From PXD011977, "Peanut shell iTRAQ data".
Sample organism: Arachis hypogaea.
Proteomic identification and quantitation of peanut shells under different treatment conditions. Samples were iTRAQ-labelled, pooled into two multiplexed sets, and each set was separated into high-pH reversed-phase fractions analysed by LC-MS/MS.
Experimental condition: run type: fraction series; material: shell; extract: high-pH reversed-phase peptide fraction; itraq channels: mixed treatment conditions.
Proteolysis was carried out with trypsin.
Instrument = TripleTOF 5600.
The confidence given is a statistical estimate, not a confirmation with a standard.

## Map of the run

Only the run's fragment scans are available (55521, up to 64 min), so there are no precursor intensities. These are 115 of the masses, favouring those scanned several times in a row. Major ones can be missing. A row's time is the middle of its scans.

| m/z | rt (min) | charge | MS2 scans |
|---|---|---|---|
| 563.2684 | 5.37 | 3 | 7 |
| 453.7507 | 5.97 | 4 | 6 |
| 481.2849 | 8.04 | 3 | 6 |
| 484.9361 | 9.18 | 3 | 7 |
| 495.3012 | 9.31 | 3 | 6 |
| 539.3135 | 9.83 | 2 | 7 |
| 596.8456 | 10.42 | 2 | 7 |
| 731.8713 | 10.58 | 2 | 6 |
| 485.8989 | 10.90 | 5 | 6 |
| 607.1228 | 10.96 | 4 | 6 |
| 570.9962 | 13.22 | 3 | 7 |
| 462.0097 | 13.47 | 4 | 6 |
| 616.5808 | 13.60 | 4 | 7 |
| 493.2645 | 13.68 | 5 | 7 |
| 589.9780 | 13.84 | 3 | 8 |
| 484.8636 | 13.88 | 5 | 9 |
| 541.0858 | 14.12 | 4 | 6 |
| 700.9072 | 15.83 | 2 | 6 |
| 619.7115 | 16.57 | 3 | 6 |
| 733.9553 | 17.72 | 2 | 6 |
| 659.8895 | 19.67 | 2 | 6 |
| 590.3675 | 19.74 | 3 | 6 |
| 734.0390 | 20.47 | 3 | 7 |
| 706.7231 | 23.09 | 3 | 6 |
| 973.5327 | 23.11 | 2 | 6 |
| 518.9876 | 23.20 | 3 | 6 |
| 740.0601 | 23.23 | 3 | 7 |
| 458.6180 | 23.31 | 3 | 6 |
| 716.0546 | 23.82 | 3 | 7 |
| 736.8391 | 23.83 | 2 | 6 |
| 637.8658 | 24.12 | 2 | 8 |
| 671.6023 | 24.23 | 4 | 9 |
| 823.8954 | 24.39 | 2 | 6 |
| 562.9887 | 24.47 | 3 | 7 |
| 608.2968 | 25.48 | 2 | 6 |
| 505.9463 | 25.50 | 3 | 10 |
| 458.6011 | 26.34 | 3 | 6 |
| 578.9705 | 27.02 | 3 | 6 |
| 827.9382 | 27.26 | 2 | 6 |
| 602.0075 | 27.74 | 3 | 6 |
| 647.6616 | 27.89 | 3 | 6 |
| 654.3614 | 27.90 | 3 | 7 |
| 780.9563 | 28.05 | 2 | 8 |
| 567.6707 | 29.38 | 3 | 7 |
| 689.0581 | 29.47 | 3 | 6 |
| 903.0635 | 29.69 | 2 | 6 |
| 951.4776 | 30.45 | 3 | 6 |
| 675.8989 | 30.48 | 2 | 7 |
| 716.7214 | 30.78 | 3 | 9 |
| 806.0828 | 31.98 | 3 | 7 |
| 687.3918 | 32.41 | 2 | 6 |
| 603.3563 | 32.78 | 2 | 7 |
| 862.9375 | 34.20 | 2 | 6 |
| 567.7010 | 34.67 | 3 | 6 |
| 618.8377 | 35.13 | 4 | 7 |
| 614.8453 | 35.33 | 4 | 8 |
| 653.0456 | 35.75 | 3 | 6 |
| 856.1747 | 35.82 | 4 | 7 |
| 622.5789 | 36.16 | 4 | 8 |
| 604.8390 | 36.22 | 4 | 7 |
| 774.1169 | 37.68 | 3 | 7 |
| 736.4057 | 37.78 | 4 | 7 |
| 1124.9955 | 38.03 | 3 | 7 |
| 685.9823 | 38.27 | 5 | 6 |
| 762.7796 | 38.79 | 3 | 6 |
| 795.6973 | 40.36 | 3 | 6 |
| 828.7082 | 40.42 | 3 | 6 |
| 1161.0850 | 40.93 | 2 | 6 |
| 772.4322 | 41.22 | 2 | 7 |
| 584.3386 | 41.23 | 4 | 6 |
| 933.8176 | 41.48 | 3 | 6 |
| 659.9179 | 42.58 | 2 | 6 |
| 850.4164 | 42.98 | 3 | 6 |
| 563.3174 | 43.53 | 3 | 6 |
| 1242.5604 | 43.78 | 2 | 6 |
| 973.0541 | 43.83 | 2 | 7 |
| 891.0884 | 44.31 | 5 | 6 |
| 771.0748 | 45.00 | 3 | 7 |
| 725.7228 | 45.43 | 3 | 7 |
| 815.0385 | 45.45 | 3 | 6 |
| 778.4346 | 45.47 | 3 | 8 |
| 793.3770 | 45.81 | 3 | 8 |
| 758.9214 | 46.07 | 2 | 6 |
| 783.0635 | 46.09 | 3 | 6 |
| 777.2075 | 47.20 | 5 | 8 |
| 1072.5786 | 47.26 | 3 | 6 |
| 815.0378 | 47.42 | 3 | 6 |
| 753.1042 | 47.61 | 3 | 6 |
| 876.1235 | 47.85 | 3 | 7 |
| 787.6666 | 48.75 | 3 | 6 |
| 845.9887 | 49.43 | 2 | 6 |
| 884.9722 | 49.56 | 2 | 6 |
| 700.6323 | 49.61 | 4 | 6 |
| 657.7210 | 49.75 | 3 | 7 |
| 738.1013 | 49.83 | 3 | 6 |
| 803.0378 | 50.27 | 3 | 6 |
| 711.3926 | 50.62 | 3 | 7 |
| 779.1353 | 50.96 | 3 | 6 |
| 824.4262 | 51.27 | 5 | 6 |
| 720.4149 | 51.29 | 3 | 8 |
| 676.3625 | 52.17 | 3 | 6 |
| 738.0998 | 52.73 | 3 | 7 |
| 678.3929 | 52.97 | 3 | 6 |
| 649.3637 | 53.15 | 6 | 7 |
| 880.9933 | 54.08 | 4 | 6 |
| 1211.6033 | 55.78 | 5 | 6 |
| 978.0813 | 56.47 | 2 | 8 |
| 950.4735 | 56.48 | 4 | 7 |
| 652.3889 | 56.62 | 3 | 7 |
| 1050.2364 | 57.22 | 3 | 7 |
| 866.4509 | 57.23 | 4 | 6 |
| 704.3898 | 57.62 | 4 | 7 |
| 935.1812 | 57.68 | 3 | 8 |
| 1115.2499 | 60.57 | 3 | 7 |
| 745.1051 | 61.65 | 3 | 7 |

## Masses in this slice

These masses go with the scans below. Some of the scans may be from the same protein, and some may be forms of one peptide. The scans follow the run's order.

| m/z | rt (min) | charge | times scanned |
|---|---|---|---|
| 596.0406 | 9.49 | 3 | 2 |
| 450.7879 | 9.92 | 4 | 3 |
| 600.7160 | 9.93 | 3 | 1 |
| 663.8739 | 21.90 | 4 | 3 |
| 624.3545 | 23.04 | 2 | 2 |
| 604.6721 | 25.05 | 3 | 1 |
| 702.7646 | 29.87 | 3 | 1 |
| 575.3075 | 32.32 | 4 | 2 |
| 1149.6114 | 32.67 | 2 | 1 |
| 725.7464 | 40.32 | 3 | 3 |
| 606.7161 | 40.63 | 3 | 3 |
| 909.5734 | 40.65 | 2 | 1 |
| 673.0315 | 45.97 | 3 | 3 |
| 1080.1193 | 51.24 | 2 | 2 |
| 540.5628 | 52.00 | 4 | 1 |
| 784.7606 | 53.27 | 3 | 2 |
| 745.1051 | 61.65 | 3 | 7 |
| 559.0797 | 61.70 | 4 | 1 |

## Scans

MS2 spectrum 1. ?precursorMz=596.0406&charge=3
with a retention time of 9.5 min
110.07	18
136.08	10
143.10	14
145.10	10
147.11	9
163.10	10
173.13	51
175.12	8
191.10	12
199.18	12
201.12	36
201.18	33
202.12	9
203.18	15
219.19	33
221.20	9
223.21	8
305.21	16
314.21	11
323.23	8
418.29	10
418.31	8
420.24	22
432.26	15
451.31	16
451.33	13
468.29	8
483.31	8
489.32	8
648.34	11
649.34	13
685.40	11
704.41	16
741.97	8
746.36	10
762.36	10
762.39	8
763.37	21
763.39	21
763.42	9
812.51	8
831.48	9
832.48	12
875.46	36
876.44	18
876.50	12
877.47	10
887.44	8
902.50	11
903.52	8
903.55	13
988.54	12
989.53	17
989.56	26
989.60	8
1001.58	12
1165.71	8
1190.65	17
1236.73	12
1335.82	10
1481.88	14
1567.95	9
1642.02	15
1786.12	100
Fragment ions: 305.21 [cleaved tag] | 420.24 [b1] | 451.31 [y1] | 483.31 [b3^2] | 1165.71 [b5] | 1236.73 [b6] | 1335.82 [b7] | 1786.12 [precursor]
Candidates:
- (itraq8)-DK(itraq8)IEAAVK(itraq8), 90%

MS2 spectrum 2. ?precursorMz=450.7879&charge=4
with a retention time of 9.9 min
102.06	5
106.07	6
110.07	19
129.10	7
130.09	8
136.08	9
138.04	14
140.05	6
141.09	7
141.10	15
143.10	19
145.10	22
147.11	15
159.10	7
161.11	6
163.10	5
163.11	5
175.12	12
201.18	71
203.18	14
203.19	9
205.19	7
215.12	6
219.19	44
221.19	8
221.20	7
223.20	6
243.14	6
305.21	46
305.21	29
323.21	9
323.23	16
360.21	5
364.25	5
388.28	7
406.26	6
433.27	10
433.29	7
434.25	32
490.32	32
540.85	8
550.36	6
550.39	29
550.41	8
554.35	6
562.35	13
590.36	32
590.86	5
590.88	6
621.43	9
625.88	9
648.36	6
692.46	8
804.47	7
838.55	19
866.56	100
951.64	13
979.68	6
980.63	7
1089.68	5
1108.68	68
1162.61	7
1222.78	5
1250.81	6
Fragment ions: 102.06 [imm E] | 305.21 [cleaved tag] | 406.26 [a1] | 434.25 [b1] | 490.32 [b3^2] | 550.39 [y2] | 590.36 [b5^2] | 621.43 [y3] | 625.88 [b6^2] | 692.46 [y4] | 804.47 [y5-NH3] | 838.55 [a2] | 866.56 [b2] | 951.64 [a3] | 1108.68 [b4]
Candidates:
- (itraq8)-EK(itraq8)IEAAVK(itraq8), 98%

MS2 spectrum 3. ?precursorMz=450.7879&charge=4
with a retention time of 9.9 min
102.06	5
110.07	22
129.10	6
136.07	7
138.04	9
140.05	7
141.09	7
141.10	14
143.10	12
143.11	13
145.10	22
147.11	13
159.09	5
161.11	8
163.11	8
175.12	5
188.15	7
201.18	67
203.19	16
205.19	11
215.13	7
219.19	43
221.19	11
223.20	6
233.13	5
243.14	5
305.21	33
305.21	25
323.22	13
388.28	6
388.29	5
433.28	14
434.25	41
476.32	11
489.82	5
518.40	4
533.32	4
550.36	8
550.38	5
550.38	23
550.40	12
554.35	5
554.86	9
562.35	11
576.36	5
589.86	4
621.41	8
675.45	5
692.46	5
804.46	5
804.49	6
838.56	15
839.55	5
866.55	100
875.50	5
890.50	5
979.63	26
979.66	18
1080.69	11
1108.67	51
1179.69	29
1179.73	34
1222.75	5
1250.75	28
Same precursor as scan 2 and at about the same time. Shared peaks include scan 2's b1, b2, b4, y2, y3 and y4.
Fragment ions: 102.06 [imm E] | 305.21 [cleaved tag] | 434.25 [b1] | 550.38 [y2] | 621.41 [y3] | 692.46 [y4] | 804.49 [y5-NH3] | 838.56 [a2] | 866.55 [b2] | 979.63 [b3] | 1108.67 [b4] | 1179.73 [b5] | 1222.75 [a6] | 1250.75 [b6]
Candidates:
- (itraq8)-EK(itraq8)IEAAVK(itraq8), 95%

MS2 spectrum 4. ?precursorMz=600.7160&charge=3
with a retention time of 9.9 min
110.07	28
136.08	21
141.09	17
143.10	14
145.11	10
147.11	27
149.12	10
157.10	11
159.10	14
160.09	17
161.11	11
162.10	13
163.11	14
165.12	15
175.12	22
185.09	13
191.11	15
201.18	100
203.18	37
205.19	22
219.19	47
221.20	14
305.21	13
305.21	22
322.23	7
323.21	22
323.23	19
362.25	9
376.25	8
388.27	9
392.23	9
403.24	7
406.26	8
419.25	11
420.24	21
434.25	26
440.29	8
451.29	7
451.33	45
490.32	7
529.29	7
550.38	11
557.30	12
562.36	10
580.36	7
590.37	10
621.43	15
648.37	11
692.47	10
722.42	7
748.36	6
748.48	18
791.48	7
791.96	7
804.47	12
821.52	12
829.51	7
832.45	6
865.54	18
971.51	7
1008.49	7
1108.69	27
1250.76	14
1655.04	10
The same neutral mass as scan 2, at another charge and at about the same time. Recurring here: that scan's b1, b3^2, b4, b5^2, y2, y3 and y4.
Fragment ions: 305.21 [cleaved tag] | 406.26 [a1] | 434.25 [b1] | 451.33 [y1] | 490.32 [b3^2] | 550.38 [y2] | 590.37 [b5^2] | 621.43 [y3] | 692.47 [y4] | 804.47 [y5-NH3] | 821.52 [y5] | 1108.69 [b4] | 1250.76 [b6]
Candidates:
- (itraq8)-EK(itraq8)IEAAVK(itraq8), 99%

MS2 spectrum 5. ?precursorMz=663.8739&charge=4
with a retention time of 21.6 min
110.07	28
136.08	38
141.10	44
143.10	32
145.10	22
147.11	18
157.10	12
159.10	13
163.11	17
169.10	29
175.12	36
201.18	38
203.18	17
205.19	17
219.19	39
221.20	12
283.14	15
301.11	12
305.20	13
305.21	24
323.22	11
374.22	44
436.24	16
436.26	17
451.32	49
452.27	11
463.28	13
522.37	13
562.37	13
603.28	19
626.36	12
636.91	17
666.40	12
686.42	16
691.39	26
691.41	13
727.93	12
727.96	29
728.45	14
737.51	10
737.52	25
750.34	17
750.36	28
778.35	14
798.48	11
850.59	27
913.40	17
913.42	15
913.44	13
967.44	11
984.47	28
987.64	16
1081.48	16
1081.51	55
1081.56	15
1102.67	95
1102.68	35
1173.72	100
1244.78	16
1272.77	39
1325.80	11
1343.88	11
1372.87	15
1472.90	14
Fragment ions: 110.07 [imm H] | 136.08 [imm Y] | 141.10 [PA-CO internal] | 169.10 [PA internal] | 175.12 [y1] | 301.11 [NDA internal] | 305.21 [cleaved tag] | 374.22 [y3] | 603.28 [y5] | 636.91 [b6^2] | 686.42 [b7^2] | 727.96 [b8-H2O^2] | 728.45 [b8-NH3^2] | 737.52 [b1] | 750.36 [y6] | 850.59 [b2] | 913.42 [y7] | 967.44 [y8-NH3] | 984.47 [y8] | 987.64 [b3] | 1081.51 [y9] | 1102.68 [b4] | 1173.72 [b5] | 1272.77 [b6] | 1472.90 [b8]
Candidates:
- (itraq8)-K(itraq8)IHDAVVTVPAYFNDAQR, 99%

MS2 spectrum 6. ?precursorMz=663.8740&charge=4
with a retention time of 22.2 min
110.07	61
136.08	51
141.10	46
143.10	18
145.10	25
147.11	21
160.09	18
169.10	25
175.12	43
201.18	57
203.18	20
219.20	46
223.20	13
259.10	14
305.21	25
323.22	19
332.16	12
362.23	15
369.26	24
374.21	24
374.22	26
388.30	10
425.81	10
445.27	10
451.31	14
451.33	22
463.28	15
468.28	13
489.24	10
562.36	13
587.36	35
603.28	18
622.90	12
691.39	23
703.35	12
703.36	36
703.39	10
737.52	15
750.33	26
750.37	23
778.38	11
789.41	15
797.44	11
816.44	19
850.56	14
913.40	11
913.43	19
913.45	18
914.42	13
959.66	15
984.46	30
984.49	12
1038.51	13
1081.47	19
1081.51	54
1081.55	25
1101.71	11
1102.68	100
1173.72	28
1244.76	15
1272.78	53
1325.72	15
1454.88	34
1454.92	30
The same precursor as scan 5. Recurring here: scan 5's b4, b5, b6, y1, y5, y7, y8 and y9.
Fragment ions: 110.07 [imm H] | 136.08 [imm Y] | 175.12 [y1] | 305.21 [cleaved tag] | 332.16 [PAY internal] | 369.26 [b1^2] | 489.24 [y4] | 587.36 [b5^2] | 603.28 [y5] | 737.52 [b1] | 913.40 [y7] | 959.66 [a3] | 984.46 [y8] | 1081.51 [y9] | 1102.68 [b4] | 1173.72 [b5] | 1272.78 [b6] | 1454.88 [b8-H2O]
Candidates:
- (itraq8)-K(itraq8)IHDAVVTVPAYFNDAQR, 99%

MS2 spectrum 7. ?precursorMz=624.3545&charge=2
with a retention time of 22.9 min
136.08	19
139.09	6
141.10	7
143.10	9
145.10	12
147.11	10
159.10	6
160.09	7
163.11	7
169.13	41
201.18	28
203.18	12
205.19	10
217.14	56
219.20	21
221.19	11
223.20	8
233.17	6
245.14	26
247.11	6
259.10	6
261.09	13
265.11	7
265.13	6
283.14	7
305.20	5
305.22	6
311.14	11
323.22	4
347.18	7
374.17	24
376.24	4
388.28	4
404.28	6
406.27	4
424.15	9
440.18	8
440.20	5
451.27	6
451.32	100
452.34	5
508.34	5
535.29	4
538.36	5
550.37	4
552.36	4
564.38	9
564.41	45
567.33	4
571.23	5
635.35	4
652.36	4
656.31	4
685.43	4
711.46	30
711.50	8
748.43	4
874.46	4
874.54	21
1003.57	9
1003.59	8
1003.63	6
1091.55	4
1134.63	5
Fragment ions: 136.08 [imm Y] | 217.14 [a2] | 245.14 [b2] | 374.17 [b3] | 424.15 [MEY internal] | 440.18 [EYF internal] | 451.32 [y1] | 564.41 [y2] | 571.23 [MEYF internal] | 711.46 [y3] | 874.54 [y4] | 1003.57 [y5] | 1134.63 [y6]
Candidates:
- IMEYFIK(itraq8), 99%

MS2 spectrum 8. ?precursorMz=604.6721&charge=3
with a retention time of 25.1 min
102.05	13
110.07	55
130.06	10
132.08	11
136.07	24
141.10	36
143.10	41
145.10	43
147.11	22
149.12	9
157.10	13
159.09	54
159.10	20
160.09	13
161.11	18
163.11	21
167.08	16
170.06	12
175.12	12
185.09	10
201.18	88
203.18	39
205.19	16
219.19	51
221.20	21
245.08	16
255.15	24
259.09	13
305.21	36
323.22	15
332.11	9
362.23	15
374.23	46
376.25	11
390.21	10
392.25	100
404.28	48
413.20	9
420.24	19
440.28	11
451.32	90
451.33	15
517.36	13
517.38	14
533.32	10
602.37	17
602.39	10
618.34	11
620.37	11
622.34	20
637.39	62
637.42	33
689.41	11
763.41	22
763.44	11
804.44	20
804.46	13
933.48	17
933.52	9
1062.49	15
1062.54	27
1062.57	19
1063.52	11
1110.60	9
Fragment ions: 102.05 [imm E] | 159.09 [imm W] | 305.21 [cleaved tag] | 332.11 [SDE internal] | 392.25 [b1] | 413.20 [PLSD internal] | 451.32 [y1] | 620.37 [y2-NH3] | 637.39 [y2] | 689.41 [b4] | 804.44 [b5] | 933.48 [b6] | 1062.54 [b7]
Candidates:
- (itraq8)-SPLSDEEIWK(itraq8), 99%

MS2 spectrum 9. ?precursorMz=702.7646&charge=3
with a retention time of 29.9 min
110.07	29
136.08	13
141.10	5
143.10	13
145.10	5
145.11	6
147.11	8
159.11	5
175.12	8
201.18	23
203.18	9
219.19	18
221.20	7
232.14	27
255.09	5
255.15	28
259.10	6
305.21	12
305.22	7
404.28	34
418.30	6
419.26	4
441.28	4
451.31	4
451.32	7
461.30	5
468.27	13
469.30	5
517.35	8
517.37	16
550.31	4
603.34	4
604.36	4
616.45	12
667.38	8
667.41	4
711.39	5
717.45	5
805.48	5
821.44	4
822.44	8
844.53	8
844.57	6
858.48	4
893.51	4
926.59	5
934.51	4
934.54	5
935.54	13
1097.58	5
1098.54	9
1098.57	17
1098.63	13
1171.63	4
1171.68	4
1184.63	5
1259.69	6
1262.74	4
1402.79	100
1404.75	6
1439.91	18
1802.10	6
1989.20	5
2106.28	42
Fragment ions: 110.07 [imm H] | 136.08 [imm Y] | 255.15 [y2] | 404.28 [b1] | 517.37 [b2] | 616.45 [b3] | 667.38 [y6] | 844.53 [b5] | 926.59 [b11^2] | 1262.74 [y8] | 1439.91 [b7] | 1989.20 [b12] | 2106.28 [precursor]
Candidates:
- (itraq8)-VIVIDYK(itraq8)PTTLHV, 99%

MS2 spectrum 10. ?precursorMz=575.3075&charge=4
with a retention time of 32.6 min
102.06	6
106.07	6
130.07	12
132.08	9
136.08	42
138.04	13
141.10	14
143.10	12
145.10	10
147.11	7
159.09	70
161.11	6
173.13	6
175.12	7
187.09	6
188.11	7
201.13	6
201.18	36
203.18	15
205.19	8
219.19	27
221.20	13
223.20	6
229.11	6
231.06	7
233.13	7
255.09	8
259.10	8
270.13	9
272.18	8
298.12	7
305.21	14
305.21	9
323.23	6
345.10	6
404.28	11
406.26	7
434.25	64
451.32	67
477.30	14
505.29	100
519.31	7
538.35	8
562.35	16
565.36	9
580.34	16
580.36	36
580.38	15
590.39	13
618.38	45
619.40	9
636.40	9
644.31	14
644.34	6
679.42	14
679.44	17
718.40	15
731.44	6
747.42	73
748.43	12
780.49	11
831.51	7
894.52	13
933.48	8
Fragment ions: 159.09 [imm W] | 173.13 [TV-CO internal] | 201.13 [TV internal] | 305.21 [cleaved tag] | 345.10 [DDN internal] | 406.26 [a1] | 434.25 [b1] | 451.32 [y1] | 477.30 [a2] | 505.29 [b2] | 562.35 [y2-H2O] | 580.36 [y2] | 590.39 [a3] | 618.38 [b3] | 679.44 [y3] | 747.42 [b4] | 780.49 [y4] | 933.48 [b5]
Candidates:
- (itraq8)-EALEWLDDNQTVEK(itraq8), 99%

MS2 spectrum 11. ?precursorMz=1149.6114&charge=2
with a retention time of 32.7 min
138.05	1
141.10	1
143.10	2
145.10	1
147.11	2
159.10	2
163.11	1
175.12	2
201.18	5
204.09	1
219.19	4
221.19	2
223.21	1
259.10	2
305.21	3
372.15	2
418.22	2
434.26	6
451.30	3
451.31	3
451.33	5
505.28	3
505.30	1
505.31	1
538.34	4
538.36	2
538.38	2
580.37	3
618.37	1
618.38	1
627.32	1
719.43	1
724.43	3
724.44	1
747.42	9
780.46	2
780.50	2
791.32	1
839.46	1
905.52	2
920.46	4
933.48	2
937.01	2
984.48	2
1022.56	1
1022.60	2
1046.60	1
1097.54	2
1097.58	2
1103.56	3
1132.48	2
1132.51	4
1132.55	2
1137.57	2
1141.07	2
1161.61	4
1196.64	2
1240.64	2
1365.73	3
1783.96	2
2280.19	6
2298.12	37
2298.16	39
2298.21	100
The same neutral mass as scan 10, in a different charge state and at about the same time. Recurring here: that scan's b1, b2, b3, b4, b5, y1 and y2.
Fragment ions: 434.26 [b1] | 451.31 [y1] | 505.30 [b2] | 580.37 [y2] | 618.38 [b3] | 747.42 [b4] | 933.48 [b5] | 1022.56 [y6] | 1046.60 [b6] | 1161.61 [b7] | 1365.73 [y9] | 2298.21 [precursor]
Candidates:
- (itraq8)-EALEWLDDNQTVEK(itraq8), 90%

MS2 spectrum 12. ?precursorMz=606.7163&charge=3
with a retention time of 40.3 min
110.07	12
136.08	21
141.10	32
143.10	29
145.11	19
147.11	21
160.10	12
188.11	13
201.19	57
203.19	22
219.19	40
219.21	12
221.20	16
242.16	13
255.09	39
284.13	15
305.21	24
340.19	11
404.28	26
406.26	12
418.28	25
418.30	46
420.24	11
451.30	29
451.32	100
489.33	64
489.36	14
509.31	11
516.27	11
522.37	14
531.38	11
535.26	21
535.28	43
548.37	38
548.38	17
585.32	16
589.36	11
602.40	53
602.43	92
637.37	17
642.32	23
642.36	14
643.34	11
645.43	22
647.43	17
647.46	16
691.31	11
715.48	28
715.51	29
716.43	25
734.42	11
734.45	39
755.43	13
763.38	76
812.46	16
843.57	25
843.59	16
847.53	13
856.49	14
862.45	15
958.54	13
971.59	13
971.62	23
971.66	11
Fragment ions: 284.13 [EGP internal] | 418.30 [b1] | 451.32 [y1] | 489.33 [b2] | 548.37 [y2] | 602.43 [b3] | 715.51 [b4] | 716.43 [y4-H2O] | 734.45 [y4] | 843.57 [b5] | 847.53 [y5] | 958.54 [y6-NH3] | 971.62 [b6]
Candidates:
- (itraq8)-IALLQQIEGPK(itraq8), 99%

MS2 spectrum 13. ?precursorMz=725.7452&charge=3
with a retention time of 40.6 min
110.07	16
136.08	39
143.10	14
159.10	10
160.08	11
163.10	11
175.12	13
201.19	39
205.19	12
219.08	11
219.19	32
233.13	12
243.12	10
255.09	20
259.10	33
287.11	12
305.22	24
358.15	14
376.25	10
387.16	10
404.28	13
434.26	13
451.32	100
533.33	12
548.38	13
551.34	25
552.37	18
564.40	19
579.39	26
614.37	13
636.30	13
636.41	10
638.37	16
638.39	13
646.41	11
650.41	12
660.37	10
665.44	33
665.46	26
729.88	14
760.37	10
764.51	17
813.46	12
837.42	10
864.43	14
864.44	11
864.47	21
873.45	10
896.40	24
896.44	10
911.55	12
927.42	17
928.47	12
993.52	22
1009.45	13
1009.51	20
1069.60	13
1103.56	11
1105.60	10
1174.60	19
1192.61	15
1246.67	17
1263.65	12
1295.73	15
Fragment ions: 404.28 [b1] | 451.32 [y1] | 551.34 [b2] | 552.37 [y2] | 638.39 [b3] | 665.44 [y3] | 764.51 [y4] | 864.47 [b5] | 911.55 [y5] | 993.52 [b6] | 1246.67 [b9-H2O]
Candidates:
- (itraq8)-VFSPEEISAM(ox)VLTK(itraq8), 99%

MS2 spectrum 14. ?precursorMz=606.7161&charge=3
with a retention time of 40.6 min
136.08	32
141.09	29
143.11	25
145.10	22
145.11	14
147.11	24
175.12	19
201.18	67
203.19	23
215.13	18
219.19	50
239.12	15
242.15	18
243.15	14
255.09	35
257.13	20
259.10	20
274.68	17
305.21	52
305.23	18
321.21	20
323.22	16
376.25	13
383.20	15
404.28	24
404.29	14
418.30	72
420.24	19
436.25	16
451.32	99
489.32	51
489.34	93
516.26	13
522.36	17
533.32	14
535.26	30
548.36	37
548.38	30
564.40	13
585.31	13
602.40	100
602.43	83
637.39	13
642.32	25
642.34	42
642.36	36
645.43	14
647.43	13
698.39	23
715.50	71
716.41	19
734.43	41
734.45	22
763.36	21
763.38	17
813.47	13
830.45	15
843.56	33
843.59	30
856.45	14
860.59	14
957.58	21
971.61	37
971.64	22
The same precursor as scan 12 and at about the same time. Shared peaks include that scan's b1, b3, b4, b5, b6, y1 and y2.
Fragment ions: 274.68 [y2^2] | 305.21 [cleaved tag] | 418.30 [b1] | 451.32 [y1] | 489.34 [b2] | 548.36 [y2] | 602.43 [b3] | 715.50 [b4] | 734.43 [y4] | 843.56 [b5] | 957.58 [y6-H2O] | 971.61 [b6]
Candidates:
- (itraq8)-IALLQQIEGPK(itraq8), 99%

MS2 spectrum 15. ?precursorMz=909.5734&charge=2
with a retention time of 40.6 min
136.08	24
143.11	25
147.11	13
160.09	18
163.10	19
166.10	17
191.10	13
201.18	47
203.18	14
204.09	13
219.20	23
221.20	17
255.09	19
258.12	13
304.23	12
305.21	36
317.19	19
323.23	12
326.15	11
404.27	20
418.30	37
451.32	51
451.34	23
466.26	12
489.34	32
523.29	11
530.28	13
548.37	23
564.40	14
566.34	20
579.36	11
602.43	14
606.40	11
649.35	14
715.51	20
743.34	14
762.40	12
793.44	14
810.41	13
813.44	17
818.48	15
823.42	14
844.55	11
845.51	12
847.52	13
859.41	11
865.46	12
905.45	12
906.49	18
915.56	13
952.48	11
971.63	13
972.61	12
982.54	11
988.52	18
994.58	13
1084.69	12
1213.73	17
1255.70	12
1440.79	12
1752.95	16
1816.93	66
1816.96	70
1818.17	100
Same neutral mass as scan 12, in a different charge state and at about the same time. Recurring here: scan 12's b1, b2, b3, b4, b6, y1, y2 and y5.
Fragment ions: 305.21 [cleaved tag] | 418.30 [b1] | 451.32 [y1] | 489.34 [b2] | 548.37 [y2] | 602.43 [b3] | 715.51 [b4] | 847.52 [y5] | 971.63 [b6] | 1084.69 [b7] | 1213.73 [b8]
Candidates:
- (itraq8)-IALLQQIEGPK(itraq8), 99%

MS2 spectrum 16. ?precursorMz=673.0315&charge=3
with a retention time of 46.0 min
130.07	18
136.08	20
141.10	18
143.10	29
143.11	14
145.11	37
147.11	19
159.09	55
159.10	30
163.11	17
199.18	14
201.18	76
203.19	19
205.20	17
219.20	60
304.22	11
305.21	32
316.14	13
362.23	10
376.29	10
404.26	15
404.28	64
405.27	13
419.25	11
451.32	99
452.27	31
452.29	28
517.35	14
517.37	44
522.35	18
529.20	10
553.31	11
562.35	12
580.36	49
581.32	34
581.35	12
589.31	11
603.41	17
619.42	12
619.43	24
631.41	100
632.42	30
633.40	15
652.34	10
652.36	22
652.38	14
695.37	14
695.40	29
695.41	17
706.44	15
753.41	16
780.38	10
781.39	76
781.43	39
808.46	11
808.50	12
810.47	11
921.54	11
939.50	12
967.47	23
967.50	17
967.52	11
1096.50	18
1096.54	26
Fragment ions: 159.09 [imm W] | 451.32 [y1] | 452.27 [y5-H2O^2] | 452.29 [b1] | 562.35 [y2-H2O] | 580.36 [y2] | 581.32 [b2] | 652.36 [b3] | 695.40 [y3] | 781.39 [b4] | 921.54 [y5] | 967.47 [b5] | 1096.54 [b6]
Candidates:
- (itraq8)-FEAEWELLDEK(itraq8), 99%

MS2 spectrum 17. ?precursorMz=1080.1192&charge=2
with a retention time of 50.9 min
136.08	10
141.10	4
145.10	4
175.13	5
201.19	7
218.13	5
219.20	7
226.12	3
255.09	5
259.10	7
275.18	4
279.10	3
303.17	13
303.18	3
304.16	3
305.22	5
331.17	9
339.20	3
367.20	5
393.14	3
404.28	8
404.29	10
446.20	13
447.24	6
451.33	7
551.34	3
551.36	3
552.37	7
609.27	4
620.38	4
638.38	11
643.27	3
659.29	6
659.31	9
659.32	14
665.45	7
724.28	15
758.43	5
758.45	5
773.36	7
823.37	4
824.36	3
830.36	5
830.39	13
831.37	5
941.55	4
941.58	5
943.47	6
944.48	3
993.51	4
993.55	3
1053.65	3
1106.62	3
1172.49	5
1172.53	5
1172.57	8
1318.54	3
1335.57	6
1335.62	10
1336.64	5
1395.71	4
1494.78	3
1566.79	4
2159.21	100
Compared with scan 13, this peptide measures about 15.99 Da lighter. Shared peaks include scan 13's b1, b2, b3, b6, y1, y2 and y3.
Fragment ions: 404.28 [b1] | 451.33 [y1] | 551.34 [b2] | 552.37 [y2] | 620.38 [b3-H2O] | 638.38 [b3] | 665.45 [y3] | 993.51 [b6] | 1106.62 [b7] | 1395.71 [b10] | 1494.78 [b11] | 2159.21 [precursor]
Candidates:
- (itraq8)-VFSPEEISAMVLTK(itraq8), 90%

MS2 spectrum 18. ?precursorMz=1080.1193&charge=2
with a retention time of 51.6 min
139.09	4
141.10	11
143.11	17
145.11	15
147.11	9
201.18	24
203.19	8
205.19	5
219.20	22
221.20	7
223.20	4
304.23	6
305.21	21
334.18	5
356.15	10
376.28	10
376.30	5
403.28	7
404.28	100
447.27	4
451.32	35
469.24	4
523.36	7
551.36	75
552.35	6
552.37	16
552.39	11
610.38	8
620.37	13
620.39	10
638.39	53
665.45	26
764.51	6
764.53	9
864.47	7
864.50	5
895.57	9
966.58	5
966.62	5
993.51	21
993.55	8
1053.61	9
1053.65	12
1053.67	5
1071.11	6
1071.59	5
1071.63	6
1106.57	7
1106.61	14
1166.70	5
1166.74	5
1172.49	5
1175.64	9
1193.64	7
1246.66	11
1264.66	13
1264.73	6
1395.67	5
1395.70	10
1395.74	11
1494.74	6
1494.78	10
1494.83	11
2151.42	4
The same precursor as scan 17. The peaks in common include that scan's b3, b6, b7, b10, b11, y1, y2 and y3.
Fragment ions: 305.21 [cleaved tag] | 356.15 [PEE internal] | 376.28 [a1] | 404.28 [b1] | 451.32 [y1] | 523.36 [a2] | 551.36 [b2] | 552.37 [y2] | 610.38 [a3] | 620.37 [b3-H2O] | 638.39 [b3] | 665.45 [y3] | 764.53 [y4] | 864.47 [b5] | 895.57 [y5] | 966.58 [y6] | 993.51 [b6] | 1053.61 [y7] | 1071.11 [precursor-H2O^2] | 1071.59 [precursor-NH3^2] | 1106.61 [b7] | 1166.70 [y8] | 1175.64 [b8-H2O] | 1193.64 [b8] | 1246.66 [b9-H2O] | 1264.66 [b9] | 1395.70 [b10] | 1494.78 [b11]
Candidates:
- (itraq8)-VFSPEEISAMVLTK(itraq8), 99%

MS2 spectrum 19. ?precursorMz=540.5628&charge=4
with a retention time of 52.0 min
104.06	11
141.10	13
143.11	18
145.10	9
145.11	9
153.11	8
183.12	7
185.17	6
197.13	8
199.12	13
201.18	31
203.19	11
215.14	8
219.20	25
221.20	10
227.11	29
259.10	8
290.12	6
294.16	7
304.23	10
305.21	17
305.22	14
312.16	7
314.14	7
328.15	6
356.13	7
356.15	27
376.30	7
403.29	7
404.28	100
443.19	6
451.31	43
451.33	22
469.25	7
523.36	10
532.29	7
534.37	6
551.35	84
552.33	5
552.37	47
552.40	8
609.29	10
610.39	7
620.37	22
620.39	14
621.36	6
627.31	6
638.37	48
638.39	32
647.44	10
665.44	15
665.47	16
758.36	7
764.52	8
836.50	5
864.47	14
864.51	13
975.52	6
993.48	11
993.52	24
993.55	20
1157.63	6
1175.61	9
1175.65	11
The same neutral mass as scan 17, at another charge. Shared peaks include that scan's b1, b2, b6, y2 and y3.
Fragment ions: 104.06 [imm M] | 305.21 [cleaved tag] | 314.14 [SPE internal] | 404.28 [b1] | 451.31 [y1] | 523.36 [a2] | 551.35 [b2] | 552.37 [y2] | 610.39 [a3] | 620.37 [b3-H2O] | 647.44 [y3-H2O] | 665.44 [y3] | 764.52 [y4] | 864.47 [b5] | 975.52 [b6-H2O] | 993.52 [b6] | 1175.61 [b8-H2O]
Candidates:
- (itraq8)-VFSPEEISAMVLTK(itraq8), 99%

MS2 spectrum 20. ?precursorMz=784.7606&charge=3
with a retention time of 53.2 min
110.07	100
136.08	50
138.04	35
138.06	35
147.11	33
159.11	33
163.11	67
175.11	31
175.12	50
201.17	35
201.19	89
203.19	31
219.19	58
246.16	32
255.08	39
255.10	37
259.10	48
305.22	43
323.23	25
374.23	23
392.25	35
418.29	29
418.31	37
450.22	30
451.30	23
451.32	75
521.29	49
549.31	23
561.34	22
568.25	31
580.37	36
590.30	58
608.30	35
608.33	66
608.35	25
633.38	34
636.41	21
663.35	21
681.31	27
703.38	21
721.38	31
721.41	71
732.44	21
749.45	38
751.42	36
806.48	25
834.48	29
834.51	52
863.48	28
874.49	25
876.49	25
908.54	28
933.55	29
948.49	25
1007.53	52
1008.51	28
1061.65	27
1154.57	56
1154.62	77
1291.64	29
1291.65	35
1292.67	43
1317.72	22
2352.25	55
Fragment ions: 110.07 [imm H] | 392.25 [b1] | 521.29 [b2] | 549.31 [y4] | 590.30 [b3-H2O] | 608.33 [b3] | 721.41 [b4] | 834.48 [b5] | 933.55 [b6] | 1007.53 [y8] | 1154.57 [y9] | 1291.64 [y10] | 2352.25 [precursor]
Candidates:
- (itraq8)-SESILVQHFEESLNFIR, 99%

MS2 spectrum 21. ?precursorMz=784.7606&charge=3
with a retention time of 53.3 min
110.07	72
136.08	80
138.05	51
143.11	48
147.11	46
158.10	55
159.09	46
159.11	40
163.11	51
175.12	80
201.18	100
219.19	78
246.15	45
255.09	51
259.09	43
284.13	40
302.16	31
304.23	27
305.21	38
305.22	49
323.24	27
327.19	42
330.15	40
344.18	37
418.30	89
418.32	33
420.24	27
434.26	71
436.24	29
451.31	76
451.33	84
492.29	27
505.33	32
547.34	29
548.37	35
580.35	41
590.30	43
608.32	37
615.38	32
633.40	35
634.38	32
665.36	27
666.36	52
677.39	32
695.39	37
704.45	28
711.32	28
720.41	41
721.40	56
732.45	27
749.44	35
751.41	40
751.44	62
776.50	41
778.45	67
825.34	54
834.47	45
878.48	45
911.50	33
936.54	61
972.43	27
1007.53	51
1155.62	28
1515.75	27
The same precursor as scan 20 and at about the same time. Recurring here: that scan's b3, b4, b5 and y8.
Fragment ions: 110.07 [imm H] | 608.32 [b3] | 721.40 [b4] | 749.44 [y6] | 834.47 [b5] | 878.48 [y7] | 1007.53 [y8]
Candidates:
- (itraq8)-SESILVQHFEESLNFIR, 90%

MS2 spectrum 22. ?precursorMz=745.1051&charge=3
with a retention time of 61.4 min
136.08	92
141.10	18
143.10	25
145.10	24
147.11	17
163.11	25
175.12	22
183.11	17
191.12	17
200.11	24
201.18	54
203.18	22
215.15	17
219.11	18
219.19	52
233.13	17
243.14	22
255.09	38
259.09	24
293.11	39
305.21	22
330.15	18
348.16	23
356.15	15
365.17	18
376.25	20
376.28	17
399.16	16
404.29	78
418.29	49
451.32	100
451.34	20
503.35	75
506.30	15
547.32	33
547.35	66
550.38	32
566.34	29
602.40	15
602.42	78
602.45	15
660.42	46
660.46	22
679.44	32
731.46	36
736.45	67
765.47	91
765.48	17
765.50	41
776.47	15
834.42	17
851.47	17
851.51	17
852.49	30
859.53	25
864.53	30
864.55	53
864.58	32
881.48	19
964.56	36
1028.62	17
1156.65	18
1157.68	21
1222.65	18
Fragment ions: 376.28 [a1] | 404.29 [b1] | 451.32 [y1] | 503.35 [b2] | 550.38 [y2] | 602.42 [b3] | 679.44 [y3] | 736.45 [y4] | 765.48 [b4] | 851.47 [y5] | 864.55 [b5] | 964.56 [y6] | 1156.65 [b7]
Candidates:
- (itraq8)-VVVYVYELIDGEVK(itraq8), 99%

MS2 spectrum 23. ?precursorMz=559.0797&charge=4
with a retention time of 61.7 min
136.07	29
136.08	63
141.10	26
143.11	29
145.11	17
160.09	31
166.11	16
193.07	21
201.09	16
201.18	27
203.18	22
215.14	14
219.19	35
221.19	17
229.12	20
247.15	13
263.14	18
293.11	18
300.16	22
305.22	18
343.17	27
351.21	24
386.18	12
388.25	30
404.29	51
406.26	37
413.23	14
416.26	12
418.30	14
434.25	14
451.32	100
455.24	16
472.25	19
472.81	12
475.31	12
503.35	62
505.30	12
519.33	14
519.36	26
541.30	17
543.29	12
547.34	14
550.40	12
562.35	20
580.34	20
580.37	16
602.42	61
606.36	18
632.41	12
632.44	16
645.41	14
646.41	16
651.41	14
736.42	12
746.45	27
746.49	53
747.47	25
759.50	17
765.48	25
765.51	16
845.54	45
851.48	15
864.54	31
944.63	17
The same neutral mass as scan 22, in a different charge state and at about the same time. Recurring here: scan 22's b1, b2, b3, b4, b5, y1, y2 and y5.
Fragment ions: 404.29 [b1] | 451.32 [y1] | 503.35 [b2] | 550.40 [y2] | 602.42 [b3] | 747.47 [b4-H2O] | 765.48 [b4] | 851.48 [y5] | 864.54 [b5]
Candidates:
- (itraq8)-VVVYVYELIDGEVK(itraq8), 99%

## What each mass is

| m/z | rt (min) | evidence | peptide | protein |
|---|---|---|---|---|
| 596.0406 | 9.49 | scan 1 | (itraq8)-DK(itraq8)IEAAVK(itraq8) | a variant or close relative of Luminal-binding protein (A0A444ZZY1) |
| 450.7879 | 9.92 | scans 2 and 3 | (itraq8)-EK(itraq8)IEAAVK(itraq8) | Luminal-binding protein (A0A444ZZY1) |
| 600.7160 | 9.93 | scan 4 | (itraq8)-EK(itraq8)IEAAVK(itraq8) | Luminal-binding protein (A0A444ZZY1) |
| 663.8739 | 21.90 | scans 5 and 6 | (itraq8)-K(itraq8)IHDAVVTVPAYFNDAQR | Luminal-binding protein (A0A444ZZY1) |
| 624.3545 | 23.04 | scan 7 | IMEYFIK(itraq8) | Luminal-binding protein (A0A444ZZY1) |
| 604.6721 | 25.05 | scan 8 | (itraq8)-SPLSDEEIWK(itraq8) | Protein CROWDED NUCLEI (A0A445ESX2) |
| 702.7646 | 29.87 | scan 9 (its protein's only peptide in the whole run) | (itraq8)-VIVIDYK(itraq8)PTTLHV | Stress-response A/B barrel domain-containing protein (A0A445AW55) (rests on one peptide) |
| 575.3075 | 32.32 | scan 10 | (itraq8)-EALEWLDDNQTVEK(itraq8) | Luminal-binding protein (A0A444ZZY1) |
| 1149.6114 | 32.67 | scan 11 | (itraq8)-EALEWLDDNQTVEK(itraq8) | Luminal-binding protein (A0A444ZZY1) |
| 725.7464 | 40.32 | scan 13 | (itraq8)-VFSPEEISAM(ox)VLTK(itraq8) | Luminal-binding protein (A0A444ZZY1) |
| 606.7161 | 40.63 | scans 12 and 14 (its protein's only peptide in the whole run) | (itraq8)-IALLQQIEGPK(itraq8) | Plant UBX domain-containing protein (A0A444XPI5) (rests on one peptide) |
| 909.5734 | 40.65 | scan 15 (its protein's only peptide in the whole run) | (itraq8)-IALLQQIEGPK(itraq8) | Plant UBX domain-containing protein (A0A444XPI5) (rests on one peptide) |
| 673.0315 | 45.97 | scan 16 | (itraq8)-FEAEWELLDEK(itraq8) | Protein CROWDED NUCLEI (A0A445ESX2) |
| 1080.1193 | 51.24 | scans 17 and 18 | (itraq8)-VFSPEEISAMVLTK(itraq8) | Luminal-binding protein (A0A444ZZY1) |
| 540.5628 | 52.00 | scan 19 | (itraq8)-VFSPEEISAMVLTK(itraq8) | Luminal-binding protein (A0A444ZZY1) |
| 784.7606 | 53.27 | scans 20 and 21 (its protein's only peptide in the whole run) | (itraq8)-SESILVQHFEESLNFIR | Phosphoinositide phosphatase SAC9 (A0A445DQQ3) (rests on one peptide) |
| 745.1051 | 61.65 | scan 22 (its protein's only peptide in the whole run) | (itraq8)-VVVYVYELIDGEVK(itraq8) | Vacuolar protein sorting-associated protein 29 (A0A445C4R1) (rests on one peptide) |
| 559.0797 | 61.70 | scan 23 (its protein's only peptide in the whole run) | (itraq8)-VVVYVYELIDGEVK(itraq8) | Vacuolar protein sorting-associated protein 29 (A0A445C4R1) (rests on one peptide) |

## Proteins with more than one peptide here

- Scans 1, 2, 3, 4, 5, 6, 7, 10, 11, 13, 17, 18 and 19: 6 peptides of Luminal-binding protein (Ahy_B03g064609, A0A444ZZY1) or of its close relatives.
- Scans 8 and 16: 2 peptides of Protein CROWDED NUCLEI (Ahy_A01g003313, A0A445ESX2). These scans cover residues 30-39 and 528-538 of its 1032 residues.